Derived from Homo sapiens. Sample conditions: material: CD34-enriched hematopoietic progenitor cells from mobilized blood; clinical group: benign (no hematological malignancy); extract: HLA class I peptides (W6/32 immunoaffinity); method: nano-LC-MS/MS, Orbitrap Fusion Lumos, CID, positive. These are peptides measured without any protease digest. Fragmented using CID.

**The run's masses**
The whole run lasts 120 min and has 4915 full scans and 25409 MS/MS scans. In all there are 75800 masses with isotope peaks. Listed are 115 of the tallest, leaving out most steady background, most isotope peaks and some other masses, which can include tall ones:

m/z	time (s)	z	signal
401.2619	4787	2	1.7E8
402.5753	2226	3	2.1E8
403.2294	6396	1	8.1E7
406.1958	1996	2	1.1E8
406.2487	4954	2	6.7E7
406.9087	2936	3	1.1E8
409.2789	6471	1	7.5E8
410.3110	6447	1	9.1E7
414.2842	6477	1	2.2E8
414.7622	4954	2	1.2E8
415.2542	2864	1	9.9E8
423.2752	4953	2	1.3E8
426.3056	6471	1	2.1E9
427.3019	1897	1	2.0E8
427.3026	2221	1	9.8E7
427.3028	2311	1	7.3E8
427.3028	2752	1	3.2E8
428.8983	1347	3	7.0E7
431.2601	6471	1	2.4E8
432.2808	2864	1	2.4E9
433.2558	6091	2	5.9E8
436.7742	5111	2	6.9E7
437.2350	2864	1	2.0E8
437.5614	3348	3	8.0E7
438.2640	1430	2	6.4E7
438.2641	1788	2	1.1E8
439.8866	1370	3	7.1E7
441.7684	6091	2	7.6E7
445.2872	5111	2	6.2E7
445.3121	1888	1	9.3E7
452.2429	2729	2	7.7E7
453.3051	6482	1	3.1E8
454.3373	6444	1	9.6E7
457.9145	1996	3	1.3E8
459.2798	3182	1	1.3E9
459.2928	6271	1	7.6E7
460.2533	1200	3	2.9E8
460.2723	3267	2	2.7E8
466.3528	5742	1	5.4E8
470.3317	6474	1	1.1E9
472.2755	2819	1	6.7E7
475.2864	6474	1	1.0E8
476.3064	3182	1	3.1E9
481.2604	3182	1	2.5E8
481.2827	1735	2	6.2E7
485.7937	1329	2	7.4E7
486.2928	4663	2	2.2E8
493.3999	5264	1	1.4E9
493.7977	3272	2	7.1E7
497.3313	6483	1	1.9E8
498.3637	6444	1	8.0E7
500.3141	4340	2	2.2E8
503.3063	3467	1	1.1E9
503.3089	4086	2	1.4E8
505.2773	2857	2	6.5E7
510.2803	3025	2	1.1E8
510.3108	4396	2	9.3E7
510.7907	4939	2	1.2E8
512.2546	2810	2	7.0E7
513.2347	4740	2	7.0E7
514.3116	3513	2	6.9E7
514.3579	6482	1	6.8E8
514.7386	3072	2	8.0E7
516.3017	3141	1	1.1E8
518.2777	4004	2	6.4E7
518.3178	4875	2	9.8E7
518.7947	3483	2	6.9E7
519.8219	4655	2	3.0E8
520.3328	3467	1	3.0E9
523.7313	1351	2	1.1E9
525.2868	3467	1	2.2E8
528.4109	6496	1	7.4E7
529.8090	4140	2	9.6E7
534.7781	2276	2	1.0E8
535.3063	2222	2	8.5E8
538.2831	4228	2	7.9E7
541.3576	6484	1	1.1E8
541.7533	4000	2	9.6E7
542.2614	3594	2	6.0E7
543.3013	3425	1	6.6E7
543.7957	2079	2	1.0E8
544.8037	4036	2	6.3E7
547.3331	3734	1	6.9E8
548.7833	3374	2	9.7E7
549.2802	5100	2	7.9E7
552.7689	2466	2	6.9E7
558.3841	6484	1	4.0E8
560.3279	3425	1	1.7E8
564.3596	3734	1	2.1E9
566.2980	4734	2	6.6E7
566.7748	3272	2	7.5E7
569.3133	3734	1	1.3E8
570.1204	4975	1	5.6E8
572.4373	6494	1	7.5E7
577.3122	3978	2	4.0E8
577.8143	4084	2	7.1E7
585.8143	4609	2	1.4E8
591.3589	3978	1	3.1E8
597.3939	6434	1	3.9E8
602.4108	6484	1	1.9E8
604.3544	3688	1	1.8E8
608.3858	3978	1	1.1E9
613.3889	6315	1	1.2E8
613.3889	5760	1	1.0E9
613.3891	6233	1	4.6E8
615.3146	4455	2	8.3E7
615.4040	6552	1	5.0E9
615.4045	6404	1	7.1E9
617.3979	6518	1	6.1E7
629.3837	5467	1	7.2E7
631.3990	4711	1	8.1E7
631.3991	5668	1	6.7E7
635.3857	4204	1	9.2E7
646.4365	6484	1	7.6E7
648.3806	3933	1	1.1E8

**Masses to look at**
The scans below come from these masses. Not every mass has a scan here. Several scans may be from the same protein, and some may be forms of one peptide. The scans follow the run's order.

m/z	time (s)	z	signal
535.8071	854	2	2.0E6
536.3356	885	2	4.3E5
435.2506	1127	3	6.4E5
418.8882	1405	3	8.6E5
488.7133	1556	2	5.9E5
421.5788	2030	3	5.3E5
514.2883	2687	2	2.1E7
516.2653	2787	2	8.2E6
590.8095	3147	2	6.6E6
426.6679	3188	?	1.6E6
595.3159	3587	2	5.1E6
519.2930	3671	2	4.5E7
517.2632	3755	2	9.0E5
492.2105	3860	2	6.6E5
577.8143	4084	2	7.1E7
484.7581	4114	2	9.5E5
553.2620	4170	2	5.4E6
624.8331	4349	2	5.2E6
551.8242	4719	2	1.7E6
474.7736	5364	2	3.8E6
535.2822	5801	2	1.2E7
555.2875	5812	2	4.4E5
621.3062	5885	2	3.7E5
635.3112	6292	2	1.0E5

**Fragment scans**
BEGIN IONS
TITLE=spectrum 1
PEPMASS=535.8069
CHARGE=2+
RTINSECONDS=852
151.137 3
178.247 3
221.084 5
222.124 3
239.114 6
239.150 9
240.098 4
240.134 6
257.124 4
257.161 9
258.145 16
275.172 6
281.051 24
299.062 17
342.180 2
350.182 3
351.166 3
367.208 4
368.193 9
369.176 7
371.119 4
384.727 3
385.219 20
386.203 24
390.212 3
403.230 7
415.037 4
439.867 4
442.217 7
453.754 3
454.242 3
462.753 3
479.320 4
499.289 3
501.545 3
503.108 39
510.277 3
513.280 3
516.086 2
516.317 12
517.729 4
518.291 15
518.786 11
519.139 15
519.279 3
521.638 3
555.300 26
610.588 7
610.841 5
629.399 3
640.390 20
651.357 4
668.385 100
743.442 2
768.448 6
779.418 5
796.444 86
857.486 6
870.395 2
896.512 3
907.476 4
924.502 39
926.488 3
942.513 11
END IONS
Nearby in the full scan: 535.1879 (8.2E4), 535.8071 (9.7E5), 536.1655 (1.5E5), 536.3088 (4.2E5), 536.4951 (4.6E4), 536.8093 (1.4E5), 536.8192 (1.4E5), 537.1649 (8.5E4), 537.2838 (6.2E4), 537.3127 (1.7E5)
Fragment matches: 275.172 y2; 403.230 y3; 516.317 y4; 629.399 y5; 743.442 y6; 857.486 y7; 442.217 b4; 555.300 b5; 668.385 b6; 796.444 b7; 924.502 b8; 462.753 b8++; 257.161 y2-H2O; 258.145 y2-NH3; 385.219 y3-H2O; 386.203 y3-NH3; 499.289 y4-NH3; 651.357 b6-NH3; 779.418 b7-NH3; 390.212 b7-NH3++; 907.476 b8-NH3; 453.754 b8-H2O++; 454.242 b8-NH3++; 640.390 a6; 768.448 a7; 896.512 a8; 257.124 int QQ; 342.180 int NNL
Proposed peptide: GRNNLIQQK, almost certain, 99%

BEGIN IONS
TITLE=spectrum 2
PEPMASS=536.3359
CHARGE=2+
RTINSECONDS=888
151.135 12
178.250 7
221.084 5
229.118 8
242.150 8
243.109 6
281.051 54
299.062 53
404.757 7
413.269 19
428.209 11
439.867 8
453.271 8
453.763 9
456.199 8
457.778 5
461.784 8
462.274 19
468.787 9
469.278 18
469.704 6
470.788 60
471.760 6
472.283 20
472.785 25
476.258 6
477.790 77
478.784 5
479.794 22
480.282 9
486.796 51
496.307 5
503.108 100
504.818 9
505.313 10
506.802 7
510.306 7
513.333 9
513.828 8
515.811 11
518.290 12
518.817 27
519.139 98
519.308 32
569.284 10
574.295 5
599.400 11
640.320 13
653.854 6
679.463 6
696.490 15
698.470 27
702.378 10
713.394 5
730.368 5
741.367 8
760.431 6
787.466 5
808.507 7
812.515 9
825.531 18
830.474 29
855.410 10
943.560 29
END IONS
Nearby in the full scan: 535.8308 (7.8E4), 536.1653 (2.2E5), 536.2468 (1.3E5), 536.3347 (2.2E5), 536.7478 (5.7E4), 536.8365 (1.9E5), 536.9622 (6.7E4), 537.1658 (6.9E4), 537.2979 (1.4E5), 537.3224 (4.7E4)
Fragment matches: 787.466 y7; 943.560 y8; 472.283 y8++; 599.400 b5; 698.470 b6; 812.515 b7; 470.788 b8++; 242.150 y2-H2O; 461.784 b8-H2O++; 462.274 b8-NH3++
Proposed peptide: KRKSVVNQL, almost certain, 99%

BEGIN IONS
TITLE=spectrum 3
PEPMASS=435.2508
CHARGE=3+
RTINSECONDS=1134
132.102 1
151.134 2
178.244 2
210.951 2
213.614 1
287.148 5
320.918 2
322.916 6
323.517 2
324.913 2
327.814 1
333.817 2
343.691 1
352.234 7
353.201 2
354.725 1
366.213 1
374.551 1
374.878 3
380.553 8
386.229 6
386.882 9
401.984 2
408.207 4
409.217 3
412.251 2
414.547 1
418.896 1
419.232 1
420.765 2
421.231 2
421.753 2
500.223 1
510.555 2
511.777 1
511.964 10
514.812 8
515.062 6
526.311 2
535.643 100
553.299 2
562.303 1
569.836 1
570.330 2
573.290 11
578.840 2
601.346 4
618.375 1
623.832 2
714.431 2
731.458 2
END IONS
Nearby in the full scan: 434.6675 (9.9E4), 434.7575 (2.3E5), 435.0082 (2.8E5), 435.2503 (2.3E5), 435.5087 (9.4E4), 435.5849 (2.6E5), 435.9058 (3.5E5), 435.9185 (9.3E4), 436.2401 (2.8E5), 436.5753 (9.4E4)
Fragment matches: 573.290 y4; 287.148 y4++; 343.691 y5++; 618.375 b5; 731.458 b6; 569.836 b9++; 601.346 b5-NH3; 714.431 b6-NH3
Proposed peptide: KRLGYIHRNF, highly likely, 90%

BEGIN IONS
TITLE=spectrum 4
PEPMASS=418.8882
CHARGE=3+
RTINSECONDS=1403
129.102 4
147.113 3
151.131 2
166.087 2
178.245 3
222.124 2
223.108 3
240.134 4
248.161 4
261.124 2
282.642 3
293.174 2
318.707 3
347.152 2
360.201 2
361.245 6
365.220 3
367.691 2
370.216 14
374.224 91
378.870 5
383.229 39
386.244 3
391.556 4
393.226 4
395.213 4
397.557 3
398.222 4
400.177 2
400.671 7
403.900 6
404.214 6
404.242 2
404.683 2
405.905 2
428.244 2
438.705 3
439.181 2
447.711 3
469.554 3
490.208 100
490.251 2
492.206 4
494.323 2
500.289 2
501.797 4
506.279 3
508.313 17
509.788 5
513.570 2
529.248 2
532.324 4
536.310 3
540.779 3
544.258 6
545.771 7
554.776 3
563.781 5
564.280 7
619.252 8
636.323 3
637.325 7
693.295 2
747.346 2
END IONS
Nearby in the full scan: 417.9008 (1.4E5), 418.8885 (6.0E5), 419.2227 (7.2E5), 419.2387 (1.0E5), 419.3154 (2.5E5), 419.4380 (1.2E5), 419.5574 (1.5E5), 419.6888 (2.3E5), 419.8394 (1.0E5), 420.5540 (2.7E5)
Fragment matches: 147.113 y1; 248.161 y2; 361.245 y3; 508.313 y4; 318.707 y5++; 383.229 y6++; 490.208 b4; 619.252 b5; 747.346 b6; 447.711 b7++; 554.776 b9++; 129.102 y1-H2O; 374.224 y6-H2O++; 438.705 b7-H2O++; 545.771 b9-H2O++
Proposed peptide: SRMDEKFLTK, almost certain, 99%

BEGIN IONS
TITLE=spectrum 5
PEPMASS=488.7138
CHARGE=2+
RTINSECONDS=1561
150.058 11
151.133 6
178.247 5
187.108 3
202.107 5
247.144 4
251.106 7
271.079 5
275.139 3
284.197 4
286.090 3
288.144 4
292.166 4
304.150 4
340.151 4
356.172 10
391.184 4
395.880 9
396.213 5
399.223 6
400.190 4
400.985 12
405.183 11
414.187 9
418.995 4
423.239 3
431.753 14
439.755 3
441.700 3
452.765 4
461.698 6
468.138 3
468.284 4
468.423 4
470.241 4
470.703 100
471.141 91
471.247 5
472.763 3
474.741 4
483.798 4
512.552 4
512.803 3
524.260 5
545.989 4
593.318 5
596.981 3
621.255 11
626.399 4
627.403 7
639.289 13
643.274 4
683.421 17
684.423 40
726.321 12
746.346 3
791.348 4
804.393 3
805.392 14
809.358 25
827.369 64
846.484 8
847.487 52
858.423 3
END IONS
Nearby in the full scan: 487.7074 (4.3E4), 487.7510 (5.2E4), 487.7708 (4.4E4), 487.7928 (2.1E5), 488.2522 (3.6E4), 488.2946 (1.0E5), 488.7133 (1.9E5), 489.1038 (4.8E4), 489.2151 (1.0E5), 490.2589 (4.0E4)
Fragment matches: 150.058 y1; 251.106 y2; 621.255 y6; 356.172 b3; 524.260 b5; 639.289 b6; 726.321 b7; 827.369 b8; 414.187 b8++; 809.358 b8-H2O; 405.183 b8-H2O++
Proposed peptide: FAHPADSTM, almost certain, 99%

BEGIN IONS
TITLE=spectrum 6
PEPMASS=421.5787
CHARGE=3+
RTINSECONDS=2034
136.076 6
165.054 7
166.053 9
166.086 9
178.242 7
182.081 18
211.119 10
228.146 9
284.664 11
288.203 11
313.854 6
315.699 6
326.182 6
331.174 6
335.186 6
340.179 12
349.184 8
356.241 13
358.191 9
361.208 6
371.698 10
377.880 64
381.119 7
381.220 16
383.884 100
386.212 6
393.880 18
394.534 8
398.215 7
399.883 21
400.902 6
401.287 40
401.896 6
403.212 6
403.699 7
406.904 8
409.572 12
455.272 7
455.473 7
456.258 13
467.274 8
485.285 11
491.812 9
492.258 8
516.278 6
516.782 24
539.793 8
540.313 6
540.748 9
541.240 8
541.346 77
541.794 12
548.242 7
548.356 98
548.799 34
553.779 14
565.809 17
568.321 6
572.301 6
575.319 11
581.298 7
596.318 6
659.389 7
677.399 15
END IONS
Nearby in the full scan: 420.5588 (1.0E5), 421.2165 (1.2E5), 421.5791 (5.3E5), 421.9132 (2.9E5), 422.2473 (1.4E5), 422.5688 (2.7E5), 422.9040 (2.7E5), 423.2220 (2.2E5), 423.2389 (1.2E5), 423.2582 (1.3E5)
Fragment matches: 288.203 y2; 401.287 y3; 548.356 y4; 677.399 y5; 228.146 b2; 356.241 b3; 485.285 b4; 358.191 b6++; 659.389 y5-H2O; 211.119 b2-NH3; 467.274 b4-H2O; 568.321 b5-H2O; 284.664 b5-H2O++; 349.184 b6-H2O++
Proposed peptide: ARKETEFLRL, almost certain, 99%

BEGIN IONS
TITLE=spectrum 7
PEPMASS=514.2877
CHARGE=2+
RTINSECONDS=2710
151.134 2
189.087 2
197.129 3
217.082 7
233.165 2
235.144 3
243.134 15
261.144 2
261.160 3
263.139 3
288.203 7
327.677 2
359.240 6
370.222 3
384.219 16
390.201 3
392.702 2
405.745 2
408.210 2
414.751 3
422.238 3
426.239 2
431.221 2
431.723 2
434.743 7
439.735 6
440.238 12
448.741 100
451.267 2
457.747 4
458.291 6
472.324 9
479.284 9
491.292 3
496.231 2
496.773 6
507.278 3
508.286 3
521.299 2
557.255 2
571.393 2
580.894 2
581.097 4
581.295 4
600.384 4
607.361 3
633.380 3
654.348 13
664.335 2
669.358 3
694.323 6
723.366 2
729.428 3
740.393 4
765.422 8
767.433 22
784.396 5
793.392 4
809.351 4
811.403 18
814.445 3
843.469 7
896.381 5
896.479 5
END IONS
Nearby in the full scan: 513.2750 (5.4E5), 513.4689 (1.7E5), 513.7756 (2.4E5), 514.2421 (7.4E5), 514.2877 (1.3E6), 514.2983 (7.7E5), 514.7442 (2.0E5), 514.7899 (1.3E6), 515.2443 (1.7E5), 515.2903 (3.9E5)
Fragment matches: 261.144 y2; 521.299 y4; 814.445 y7; 408.210 b4; 507.278 b5; 654.348 b6; 327.677 b6++; 767.433 b7; 384.219 b7++; 896.479 b8; 448.741 b8++; 243.134 y2-H2O; 390.201 b4-H2O; 439.735 b8-H2O++; 479.284 a5; 233.165 int FL-CO; 261.160 int FL
Proposed peptide: GRHGVFLEL, almost certain, 99%

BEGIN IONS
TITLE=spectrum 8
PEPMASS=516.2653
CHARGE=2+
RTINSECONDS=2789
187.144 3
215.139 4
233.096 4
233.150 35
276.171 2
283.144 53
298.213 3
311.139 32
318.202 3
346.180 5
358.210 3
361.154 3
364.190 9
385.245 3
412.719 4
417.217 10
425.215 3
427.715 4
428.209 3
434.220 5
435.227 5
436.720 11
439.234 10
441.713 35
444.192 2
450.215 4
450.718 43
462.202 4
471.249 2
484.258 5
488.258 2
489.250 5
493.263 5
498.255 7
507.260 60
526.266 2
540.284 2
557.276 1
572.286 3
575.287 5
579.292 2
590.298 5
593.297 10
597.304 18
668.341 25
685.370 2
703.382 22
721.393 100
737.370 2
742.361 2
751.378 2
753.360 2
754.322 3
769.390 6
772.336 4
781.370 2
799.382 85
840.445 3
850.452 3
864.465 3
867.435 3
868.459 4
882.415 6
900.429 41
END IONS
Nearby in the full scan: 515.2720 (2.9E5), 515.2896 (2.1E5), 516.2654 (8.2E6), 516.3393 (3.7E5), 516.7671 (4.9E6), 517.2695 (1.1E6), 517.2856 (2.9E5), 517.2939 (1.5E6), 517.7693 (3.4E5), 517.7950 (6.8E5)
Fragment matches: 233.150 y2; 364.190 y3; 435.227 y4; 593.297 y6; 721.393 y7; 868.459 y8; 311.139 b2; 439.234 b3; 526.266 b4; 597.304 b5; 668.341 b6; 799.382 b7; 900.429 b8; 450.718 b8++; 215.139 y2-H2O; 346.180 y3-H2O; 417.217 y4-H2O; 488.258 y5-H2O; 575.287 y6-H2O; 703.382 y7-H2O; 850.452 y8-H2O; 579.292 b5-H2O; 781.370 b7-H2O; 882.415 b8-H2O; 441.713 b8-H2O++; 283.144 a2; 507.260 precursor-H2O++; 233.096 int MT; 276.171 int FK; 358.210 int KSAA; 361.154 int SAAM
Proposed peptide: YFKSAAMTL, almost certain, 99%

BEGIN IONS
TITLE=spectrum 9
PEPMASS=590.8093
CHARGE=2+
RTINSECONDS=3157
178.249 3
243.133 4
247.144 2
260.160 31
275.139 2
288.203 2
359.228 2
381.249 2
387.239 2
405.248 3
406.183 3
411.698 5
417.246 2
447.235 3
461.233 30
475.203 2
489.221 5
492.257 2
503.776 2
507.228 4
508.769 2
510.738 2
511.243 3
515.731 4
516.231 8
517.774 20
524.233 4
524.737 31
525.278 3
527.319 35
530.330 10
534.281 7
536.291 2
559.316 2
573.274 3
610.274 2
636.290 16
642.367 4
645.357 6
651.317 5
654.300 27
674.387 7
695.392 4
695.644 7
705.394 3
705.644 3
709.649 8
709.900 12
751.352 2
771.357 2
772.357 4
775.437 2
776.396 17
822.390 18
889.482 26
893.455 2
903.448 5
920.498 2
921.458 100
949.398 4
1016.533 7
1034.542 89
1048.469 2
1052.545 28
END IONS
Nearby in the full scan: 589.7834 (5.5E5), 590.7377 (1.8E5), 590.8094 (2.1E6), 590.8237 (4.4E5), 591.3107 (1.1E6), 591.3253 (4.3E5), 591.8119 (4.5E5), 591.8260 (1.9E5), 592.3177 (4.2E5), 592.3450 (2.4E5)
Fragment matches: -
Proposed peptide: no reliable match

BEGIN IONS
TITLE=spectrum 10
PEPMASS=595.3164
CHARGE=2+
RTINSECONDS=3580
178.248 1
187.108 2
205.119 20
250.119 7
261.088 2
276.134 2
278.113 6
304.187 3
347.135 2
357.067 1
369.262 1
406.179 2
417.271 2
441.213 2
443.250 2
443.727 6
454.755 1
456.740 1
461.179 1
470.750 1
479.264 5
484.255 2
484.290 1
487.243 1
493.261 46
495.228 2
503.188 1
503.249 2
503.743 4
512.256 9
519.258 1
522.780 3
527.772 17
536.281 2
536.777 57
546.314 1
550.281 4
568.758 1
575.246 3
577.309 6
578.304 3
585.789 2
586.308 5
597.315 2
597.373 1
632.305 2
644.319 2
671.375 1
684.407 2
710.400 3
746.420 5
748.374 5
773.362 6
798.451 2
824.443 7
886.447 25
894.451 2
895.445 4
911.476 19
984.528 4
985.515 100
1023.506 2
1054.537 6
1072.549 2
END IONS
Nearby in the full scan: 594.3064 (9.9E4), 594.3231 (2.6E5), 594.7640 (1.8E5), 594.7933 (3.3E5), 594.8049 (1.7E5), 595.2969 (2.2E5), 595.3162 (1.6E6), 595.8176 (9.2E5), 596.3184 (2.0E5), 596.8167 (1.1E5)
Fragment matches: 205.119 y2; 304.187 y3; 417.271 y4; 546.314 y5; 644.319 b5; 773.362 b6; 886.447 b7; 443.727 b7++; 985.515 b8; 493.261 b8++; 1072.549 b9; 536.777 b9++; 187.108 y2-H2O; 484.255 b8-H2O++; 1054.537 b9-H2O; 527.772 b9-H2O++; 586.308 precursor-H2O++
Proposed peptide: RQLDMELVSV, almost certain, 99%
Another precursor seems to contribute: NYSNIRFQF (2+), giving 278.113 b2; 441.213 y3; 597.315 y4; 710.400 y5; 748.374 b6; 824.443 y6; 895.445 b7; 911.476 y7; 1023.506 b8

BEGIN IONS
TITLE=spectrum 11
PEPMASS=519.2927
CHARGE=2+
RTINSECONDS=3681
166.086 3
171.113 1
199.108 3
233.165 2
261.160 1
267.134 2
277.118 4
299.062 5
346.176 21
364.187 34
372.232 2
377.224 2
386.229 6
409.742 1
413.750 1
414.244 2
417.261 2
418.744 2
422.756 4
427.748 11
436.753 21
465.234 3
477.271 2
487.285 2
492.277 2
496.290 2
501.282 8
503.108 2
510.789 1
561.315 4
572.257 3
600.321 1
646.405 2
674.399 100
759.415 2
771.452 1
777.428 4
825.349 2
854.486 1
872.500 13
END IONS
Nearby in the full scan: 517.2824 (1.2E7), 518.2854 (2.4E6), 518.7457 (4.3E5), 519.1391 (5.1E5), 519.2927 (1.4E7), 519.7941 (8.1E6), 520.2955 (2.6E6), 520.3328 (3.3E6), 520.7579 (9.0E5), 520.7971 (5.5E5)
Fragment matches: 166.086 y1; 267.134 y2; 364.187 y3; 477.271 y4; 777.428 y7; 261.160 b2; 417.261 b3; 561.315 b5; 674.399 b6; 771.452 b7; 386.229 b7++; 872.500 b8; 436.753 b8++; 346.176 y3-H2O; 759.415 y7-H2O; 377.224 b7-H2O++; 854.486 b8-H2O; 427.748 b8-H2O++; 233.165 a2; 646.405 a6; 171.113 int PT-CO; 199.108 int PT; 414.244 int LRGS
Proposed peptide: FLRGSLPTF, almost certain, 99%

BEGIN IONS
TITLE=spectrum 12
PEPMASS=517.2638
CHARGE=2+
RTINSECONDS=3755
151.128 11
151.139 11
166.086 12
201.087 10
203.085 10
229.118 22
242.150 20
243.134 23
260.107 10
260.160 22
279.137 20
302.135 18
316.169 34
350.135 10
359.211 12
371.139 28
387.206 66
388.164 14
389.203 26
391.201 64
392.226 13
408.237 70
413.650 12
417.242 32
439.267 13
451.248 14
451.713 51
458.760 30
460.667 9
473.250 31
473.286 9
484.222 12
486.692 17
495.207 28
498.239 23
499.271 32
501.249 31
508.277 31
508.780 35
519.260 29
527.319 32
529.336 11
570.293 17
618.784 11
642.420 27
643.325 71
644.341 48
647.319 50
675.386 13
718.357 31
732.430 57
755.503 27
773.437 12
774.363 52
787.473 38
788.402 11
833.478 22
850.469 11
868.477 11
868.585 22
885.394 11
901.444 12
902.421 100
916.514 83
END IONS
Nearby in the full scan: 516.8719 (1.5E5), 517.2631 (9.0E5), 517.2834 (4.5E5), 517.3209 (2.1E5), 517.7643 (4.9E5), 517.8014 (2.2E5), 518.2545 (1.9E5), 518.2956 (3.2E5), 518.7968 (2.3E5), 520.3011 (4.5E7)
Fragment matches: 260.160 y2; 391.201 y3; 519.260 y4; 647.319 y5; 718.357 y6; 203.085 b2; 316.169 b3; 387.206 b4; 643.325 b6; 774.363 b7; 902.421 b8; 242.150 y2-H2O; 243.134 y2-NH3; 501.249 y4-H2O; 498.239 b5-NH3; 885.394 b8-NH3; 359.211 a4; 388.164 int QQM
Proposed peptide: AMLAQQMQL, almost certain, 99%
Another precursor seems to contribute: AETPDIKLF (2+), giving 166.086 y1; 201.087 b2; 302.135 b3; 732.430 y6; 833.478 y7; 868.477 b8

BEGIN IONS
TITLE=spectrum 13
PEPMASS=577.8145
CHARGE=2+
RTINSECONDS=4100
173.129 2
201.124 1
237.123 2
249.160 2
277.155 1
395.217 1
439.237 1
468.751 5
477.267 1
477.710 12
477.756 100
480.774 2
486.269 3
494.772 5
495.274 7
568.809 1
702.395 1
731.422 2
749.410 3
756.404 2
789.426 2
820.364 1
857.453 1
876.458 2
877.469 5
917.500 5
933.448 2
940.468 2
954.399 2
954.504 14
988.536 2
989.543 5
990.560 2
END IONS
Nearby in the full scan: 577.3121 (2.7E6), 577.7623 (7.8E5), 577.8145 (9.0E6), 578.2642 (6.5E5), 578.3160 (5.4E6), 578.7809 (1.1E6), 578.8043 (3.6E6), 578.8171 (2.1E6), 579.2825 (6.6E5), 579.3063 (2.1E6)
Fragment matches: 756.404 y6; 857.453 y7; 954.504 y8; 477.756 y8++; 201.124 b2; 702.395 b6; 789.426 b7; 395.217 b7++; 876.458 b8; 989.543 b9; 495.274 b9++; 468.751 y8-H2O++; 486.269 b9-H2O++; 173.129 a2; 568.809 precursor-H2O++
Proposed peptide: SLPTFRSSLF, almost certain, 99%
Another precursor seems to contribute: IYQGRLWAF (2+), giving 237.123 y2; 277.155 b2; 731.422 b6; 749.410 y6; 877.469 y7; 917.500 b7; 988.536 b8

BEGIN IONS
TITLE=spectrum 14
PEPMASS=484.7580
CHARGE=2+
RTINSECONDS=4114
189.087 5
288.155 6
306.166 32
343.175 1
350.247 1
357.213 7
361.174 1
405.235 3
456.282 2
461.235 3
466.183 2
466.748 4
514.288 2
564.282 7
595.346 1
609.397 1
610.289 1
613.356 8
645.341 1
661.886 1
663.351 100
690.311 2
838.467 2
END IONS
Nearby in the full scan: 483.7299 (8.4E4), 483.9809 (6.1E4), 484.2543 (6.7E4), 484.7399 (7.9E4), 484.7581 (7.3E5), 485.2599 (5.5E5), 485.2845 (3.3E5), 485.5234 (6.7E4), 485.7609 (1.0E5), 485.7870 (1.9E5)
Fragment matches: 306.166 y3; 405.235 y4; 564.282 b5; 663.351 b6; 288.155 y3-H2O; 645.341 b6-H2O; 189.087 int ST
Proposed peptide: FTPAFVSTV, highly likely, 90%
Another precursor seems to contribute: LLASEVPQL (2+), giving 357.213 y3; 456.282 y4; 514.288 b5; 613.356 b6; 838.467 b8

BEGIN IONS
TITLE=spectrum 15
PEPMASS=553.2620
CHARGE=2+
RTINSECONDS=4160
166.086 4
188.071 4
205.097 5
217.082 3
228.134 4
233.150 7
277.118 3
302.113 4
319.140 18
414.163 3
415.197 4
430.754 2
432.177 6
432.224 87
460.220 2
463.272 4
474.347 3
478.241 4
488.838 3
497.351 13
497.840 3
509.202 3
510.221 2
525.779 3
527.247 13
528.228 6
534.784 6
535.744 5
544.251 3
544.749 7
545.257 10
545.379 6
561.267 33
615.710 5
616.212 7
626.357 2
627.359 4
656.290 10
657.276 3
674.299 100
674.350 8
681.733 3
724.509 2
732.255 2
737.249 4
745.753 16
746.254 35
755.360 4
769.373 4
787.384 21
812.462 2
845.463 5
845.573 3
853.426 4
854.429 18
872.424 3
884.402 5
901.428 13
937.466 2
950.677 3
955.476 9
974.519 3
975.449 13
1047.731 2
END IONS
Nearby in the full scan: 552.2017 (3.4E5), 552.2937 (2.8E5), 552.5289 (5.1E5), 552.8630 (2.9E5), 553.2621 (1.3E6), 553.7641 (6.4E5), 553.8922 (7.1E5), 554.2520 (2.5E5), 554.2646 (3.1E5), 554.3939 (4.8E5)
Fragment matches: 205.097 y1; 319.140 y2; 432.224 y3; 561.267 y4; 674.350 y5; 217.082 b2; 432.177 b4; 545.257 b5; 674.299 b6; 787.384 b7; 901.428 b8; 302.113 y2-NH3; 415.197 y3-NH3; 872.424 y7-NH3; 414.163 b4-H2O; 527.247 b5-H2O; 528.228 b5-NH3; 656.290 b6-H2O; 657.276 b6-NH3; 769.373 b7-H2O; 884.402 b8-NH3; 544.251 precursor-H2O++; 544.749 precursor-NH3++; 228.134 int LN
Proposed peptide: SESQLELNW, almost certain, 99%

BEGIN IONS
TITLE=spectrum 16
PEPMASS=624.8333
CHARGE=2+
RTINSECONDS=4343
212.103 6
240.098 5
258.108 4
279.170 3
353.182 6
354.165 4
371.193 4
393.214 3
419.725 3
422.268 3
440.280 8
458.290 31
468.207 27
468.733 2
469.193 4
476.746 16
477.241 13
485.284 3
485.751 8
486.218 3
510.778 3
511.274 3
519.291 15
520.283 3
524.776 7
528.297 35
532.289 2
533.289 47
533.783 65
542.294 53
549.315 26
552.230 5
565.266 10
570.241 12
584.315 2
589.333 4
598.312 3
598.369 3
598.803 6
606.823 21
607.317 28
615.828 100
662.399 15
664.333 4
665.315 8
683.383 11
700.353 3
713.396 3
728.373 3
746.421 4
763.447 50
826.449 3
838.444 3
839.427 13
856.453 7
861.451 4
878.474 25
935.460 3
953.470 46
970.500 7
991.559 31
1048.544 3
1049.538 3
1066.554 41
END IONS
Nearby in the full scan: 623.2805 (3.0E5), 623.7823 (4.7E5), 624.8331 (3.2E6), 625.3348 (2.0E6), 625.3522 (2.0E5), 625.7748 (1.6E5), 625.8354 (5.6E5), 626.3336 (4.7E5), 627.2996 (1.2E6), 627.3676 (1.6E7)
Fragment matches: 279.170 y2; 393.214 y3; 549.315 y4; 662.399 y5; 763.447 y6; 878.474 y7; 991.559 y8; 258.108 b2; 371.193 b3; 486.218 b4; 700.353 b6; 856.453 b7; 970.500 b8; 485.751 b8++; 542.294 b9++; 532.289 y4-NH3; 746.421 y6-NH3; 861.451 y7-NH3; 240.098 b2-H2O; 353.182 b3-H2O; 354.165 b3-NH3; 468.207 b4-H2O; 469.193 b4-NH3; 570.241 b5-NH3; 838.444 b7-H2O; 839.427 b7-NH3; 419.725 b7-H2O++; 953.470 b8-NH3; 476.746 b8-H2O++; 477.241 b8-NH3++; 1066.554 b9-NH3; 533.289 b9-H2O++; 533.783 b9-NH3++; 615.828 precursor-H2O++; 485.284 int TLRN
Proposed peptide: QELDTLRNLF, almost certain, 99%

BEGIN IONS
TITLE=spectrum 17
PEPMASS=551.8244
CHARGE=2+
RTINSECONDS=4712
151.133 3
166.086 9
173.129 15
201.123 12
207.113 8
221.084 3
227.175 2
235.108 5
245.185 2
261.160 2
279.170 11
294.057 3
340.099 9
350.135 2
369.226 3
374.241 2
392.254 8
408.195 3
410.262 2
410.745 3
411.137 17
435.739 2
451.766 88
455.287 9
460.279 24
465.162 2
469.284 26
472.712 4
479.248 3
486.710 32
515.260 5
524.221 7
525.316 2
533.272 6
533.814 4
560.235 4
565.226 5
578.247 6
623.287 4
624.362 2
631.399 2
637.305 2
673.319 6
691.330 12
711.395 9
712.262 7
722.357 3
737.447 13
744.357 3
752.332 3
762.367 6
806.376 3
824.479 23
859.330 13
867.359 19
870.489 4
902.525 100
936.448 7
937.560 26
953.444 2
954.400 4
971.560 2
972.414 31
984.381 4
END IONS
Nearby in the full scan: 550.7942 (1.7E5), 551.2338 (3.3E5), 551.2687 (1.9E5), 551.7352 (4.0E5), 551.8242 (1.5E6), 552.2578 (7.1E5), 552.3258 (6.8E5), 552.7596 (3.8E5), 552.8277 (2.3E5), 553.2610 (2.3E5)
Fragment matches: 166.086 y1; 279.170 y2; 392.254 y3; 902.525 y7; 451.766 y7++; 201.123 b2; 525.316 b5; 711.395 b6; 824.479 b7; 937.560 b8; 469.284 b8++; 261.160 y2-H2O; 374.241 y3-H2O; 460.279 b8-H2O++; 173.129 a2; 227.175 int LL; 624.362 int PRAWL; 737.447 int PRAWLL
Proposed peptide: TVPRAWLLF, almost certain, 99%

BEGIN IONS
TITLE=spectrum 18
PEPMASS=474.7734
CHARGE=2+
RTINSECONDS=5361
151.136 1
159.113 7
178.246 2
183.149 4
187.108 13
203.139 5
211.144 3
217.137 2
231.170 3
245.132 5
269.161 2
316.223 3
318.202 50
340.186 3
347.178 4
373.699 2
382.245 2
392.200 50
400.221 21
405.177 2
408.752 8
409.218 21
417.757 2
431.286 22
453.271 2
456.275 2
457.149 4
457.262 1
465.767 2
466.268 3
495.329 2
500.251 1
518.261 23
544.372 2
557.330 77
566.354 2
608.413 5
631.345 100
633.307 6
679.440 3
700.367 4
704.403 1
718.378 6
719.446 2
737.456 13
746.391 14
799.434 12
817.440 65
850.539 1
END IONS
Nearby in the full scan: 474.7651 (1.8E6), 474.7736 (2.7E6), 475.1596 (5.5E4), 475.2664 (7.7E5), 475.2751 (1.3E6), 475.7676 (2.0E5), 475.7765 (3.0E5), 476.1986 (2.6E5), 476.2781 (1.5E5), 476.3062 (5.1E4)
Fragment matches: 231.170 y2; 318.202 y3; 431.286 y4; 544.372 y5; 405.177 b4; 518.261 b5; 631.345 b6; 718.378 b7; 817.440 b8; 500.251 b5-H2O; 700.367 b7-H2O; 799.434 b8-H2O; 465.767 precursor-H2O++; 159.113 int SV-CO; 187.108 int SV
Proposed peptide: FAADIISVL, almost certain, 99%
Another precursor seems to contribute: MLFPGSIAL (2+), giving 203.139 y2; 245.132 b2; 316.223 y3; 392.200 b3; 557.330 y6; 633.307 b6; 704.403 y7; 746.391 b7

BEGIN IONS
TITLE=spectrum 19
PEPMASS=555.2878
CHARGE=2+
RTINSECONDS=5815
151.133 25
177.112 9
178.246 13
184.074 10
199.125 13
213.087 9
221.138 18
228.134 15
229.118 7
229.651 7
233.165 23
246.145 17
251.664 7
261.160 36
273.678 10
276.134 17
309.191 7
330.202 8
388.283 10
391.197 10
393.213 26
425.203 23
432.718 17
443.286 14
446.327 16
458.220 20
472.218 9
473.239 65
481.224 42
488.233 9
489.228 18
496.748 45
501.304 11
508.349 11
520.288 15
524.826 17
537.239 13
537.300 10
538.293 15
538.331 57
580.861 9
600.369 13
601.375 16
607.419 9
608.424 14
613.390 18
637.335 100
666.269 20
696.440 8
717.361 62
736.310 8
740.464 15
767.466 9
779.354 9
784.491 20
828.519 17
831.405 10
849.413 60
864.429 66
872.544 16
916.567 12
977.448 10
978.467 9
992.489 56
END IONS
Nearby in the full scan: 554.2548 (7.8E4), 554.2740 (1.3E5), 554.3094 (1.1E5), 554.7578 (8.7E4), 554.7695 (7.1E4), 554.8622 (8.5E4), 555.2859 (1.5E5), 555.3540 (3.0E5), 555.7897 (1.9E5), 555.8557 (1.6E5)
Fragment matches: 246.145 y2; 393.213 y3; 637.335 y5; 849.413 y7; 261.160 b2; 473.239 b4; 717.361 b6; 864.429 b7; 992.489 b8; 228.134 y2-H2O; 229.118 y2-NH3; 831.405 y7-H2O; 233.165 a2; 213.087 int PD; 276.134 int FQ
Proposed peptide: FLPDPFFQV, almost certain, 99%
Another precursor seems to contribute: ALPLIVGAQLI (2+), giving 501.304 y5; 508.349 b5; 600.369 y6; 607.419 b6

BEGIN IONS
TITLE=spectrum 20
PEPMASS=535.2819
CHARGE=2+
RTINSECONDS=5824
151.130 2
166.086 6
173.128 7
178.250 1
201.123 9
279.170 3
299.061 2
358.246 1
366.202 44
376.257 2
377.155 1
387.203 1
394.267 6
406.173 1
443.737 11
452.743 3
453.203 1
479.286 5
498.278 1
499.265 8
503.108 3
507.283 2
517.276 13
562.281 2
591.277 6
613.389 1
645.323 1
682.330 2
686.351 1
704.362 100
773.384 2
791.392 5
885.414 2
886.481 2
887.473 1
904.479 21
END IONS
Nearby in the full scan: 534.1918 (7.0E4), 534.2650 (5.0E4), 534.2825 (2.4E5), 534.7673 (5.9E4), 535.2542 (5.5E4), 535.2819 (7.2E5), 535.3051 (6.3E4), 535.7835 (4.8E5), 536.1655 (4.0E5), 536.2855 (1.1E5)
Fragment matches: 166.086 y1; 279.170 y2; 366.202 y3; 479.286 y4; 591.277 b5; 704.362 b6; 791.392 b7; 904.479 b8; 686.351 b6-H2O; 773.384 b7-H2O; 173.128 int LS-CO; 201.123 int LS
Proposed peptide: FQSDLLSIF, almost certain, 99%

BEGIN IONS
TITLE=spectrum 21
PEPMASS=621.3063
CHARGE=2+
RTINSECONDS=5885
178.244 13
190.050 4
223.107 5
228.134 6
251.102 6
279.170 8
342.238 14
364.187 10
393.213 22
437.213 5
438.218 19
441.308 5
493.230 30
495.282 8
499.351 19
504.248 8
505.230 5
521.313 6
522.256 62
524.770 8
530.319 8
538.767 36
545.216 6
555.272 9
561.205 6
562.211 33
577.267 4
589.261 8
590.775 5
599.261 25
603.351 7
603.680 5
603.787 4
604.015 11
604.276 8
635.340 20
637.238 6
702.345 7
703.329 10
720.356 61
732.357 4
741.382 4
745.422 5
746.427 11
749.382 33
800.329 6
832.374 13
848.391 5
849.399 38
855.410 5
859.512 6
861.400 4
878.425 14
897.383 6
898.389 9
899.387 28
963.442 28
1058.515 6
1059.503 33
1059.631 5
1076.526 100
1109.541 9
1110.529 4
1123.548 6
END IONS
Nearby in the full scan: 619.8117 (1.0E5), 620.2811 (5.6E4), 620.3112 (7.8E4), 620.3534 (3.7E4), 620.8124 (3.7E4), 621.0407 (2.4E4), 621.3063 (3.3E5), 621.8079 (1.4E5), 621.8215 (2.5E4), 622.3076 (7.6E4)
Fragment matches: 279.170 y2; 393.213 y3; 522.256 y4; 635.340 y5; 749.382 y6; 878.425 y7; 251.102 b2; 364.187 b3; 493.230 b4; 720.356 b6; 849.399 b7; 963.442 b8; 1076.526 b9; 504.248 y4-H2O; 505.230 y4-NH3; 732.357 y6-NH3; 861.400 y7-NH3; 589.261 b5-H2O; 702.345 b6-H2O; 703.329 b6-NH3; 832.374 b7-NH3; 1058.515 b9-H2O; 1059.503 b9-NH3; 223.107 a2; 228.134 int NL
Proposed peptide: SYLENLENLF, almost certain, 99%

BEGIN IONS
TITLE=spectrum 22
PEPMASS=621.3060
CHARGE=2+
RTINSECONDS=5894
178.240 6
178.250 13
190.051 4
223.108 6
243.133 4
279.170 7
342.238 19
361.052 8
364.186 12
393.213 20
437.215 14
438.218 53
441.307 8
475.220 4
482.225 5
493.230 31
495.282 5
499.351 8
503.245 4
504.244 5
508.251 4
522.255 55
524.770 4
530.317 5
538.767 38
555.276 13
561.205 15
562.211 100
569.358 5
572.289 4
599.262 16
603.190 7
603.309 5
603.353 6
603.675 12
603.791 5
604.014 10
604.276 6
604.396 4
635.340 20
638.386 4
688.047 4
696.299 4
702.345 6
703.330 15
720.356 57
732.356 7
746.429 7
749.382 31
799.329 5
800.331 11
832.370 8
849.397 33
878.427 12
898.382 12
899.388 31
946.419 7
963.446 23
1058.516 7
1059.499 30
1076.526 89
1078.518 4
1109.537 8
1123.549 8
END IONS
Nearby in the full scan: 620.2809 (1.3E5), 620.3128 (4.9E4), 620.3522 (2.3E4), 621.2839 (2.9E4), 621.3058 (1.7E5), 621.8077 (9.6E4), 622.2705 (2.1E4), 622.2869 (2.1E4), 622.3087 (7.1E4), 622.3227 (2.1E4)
The same precursor as scan 21 and at about the same time. Recurring here: scan 21's b8, b9, y2, y3, y4, y5, y6 and y7.
Fragment matches: 279.170 y2; 393.213 y3; 522.255 y4; 635.340 y5; 749.382 y6; 878.427 y7; 364.186 b3; 493.230 b4; 720.356 b6; 849.397 b7; 963.446 b8; 1076.526 b9; 504.244 y4-H2O; 732.356 y6-NH3; 475.220 b4-H2O; 702.345 b6-H2O; 703.330 b6-NH3; 832.370 b7-NH3; 946.419 b8-NH3; 1058.516 b9-H2O; 1059.499 b9-NH3; 223.108 a2; 243.133 int LE
Proposed peptide: SYLENLENLF, almost certain, 99%

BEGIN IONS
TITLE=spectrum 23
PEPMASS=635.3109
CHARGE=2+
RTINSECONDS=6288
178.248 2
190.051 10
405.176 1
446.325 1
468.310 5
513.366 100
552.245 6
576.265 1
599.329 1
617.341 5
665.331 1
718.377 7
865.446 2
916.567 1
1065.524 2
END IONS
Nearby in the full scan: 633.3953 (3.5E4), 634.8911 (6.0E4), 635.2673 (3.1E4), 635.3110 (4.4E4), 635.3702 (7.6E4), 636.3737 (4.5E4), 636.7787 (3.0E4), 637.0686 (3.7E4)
Fragment matches: 405.176 y3; 552.245 y4; 665.331 y5; 718.377 b6; 865.446 b7; 1065.524 b9
Proposed peptide: LEFSQIFAEW, highly likely, 90%

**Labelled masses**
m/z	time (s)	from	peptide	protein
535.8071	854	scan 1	GRNNLIQQK	MBNL1 (or a close relative)
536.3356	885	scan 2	KRKSVVNQL	CEP350
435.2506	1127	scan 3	KRLGYIHRNF	DHX9
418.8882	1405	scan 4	SRMDEKFLTK	CEP350
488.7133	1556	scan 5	FAHPADSTM	MBNL1 (or a close relative)
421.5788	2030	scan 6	ARKETEFLRL	STK38 (or a close relative)
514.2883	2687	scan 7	GRHGVFLEL	PSMD2
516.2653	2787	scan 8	YFKSAAMTL	BCLAF1
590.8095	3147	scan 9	not assigned	-
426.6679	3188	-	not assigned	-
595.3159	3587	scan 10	RQLDMELVSV	RCOR1
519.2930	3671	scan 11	FLRGSLPTF	GP1BA
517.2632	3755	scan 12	AMLAQQMQL	MBNL1
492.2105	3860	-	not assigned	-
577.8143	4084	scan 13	SLPTFRSSLF	GP1BA
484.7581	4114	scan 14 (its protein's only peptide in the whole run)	FTPAFVSTV	RAB3B (or a close relative) (rests on one peptide)
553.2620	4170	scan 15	SESQLELNW	IL2RG
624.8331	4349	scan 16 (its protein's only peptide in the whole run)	QELDTLRNLF	CEBPE (rests on one peptide)
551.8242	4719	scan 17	TVPRAWLLF	GP1BA
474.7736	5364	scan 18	FAADIISVL	PSMD2
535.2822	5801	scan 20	FQSDLLSIF	BRD4
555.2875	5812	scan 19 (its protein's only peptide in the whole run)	FLPDPFFQV	CD300H (rests on one peptide)
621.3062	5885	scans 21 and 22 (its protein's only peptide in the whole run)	SYLENLENLF	PCED1B (rests on one peptide)
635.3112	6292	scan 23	LEFSQIFAEW	INTS9

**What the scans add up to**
- Scans 1, 5 and 12: 3 peptides of Muscleblind-like protein 1 (MBNL1, Q9NR56). These scans cover residues 83-91, 94-102 and 202-210 of its 388 residues. 2 of the peptides could also come from a close relative.
- Scans 2 and 4: 2 peptides of Centrosome-associated protein 350 (CEP350, Q5VT06). These scans cover residues 1851-1860 and 2063-2071 of its 3117 residues.
- Scans 7 and 18: 2 peptides of 26S proteasome non-ATPase regulatory subunit 2 (PSMD2, Q13200). These scans cover residues 121-129 and 299-307 of its 908 residues.
- Scans 11, 13 and 17: 3 peptides of Platelet glycoprotein Ib alpha chain (GP1BA, P07359). These scans cover residues 589-610 of its 652 residues.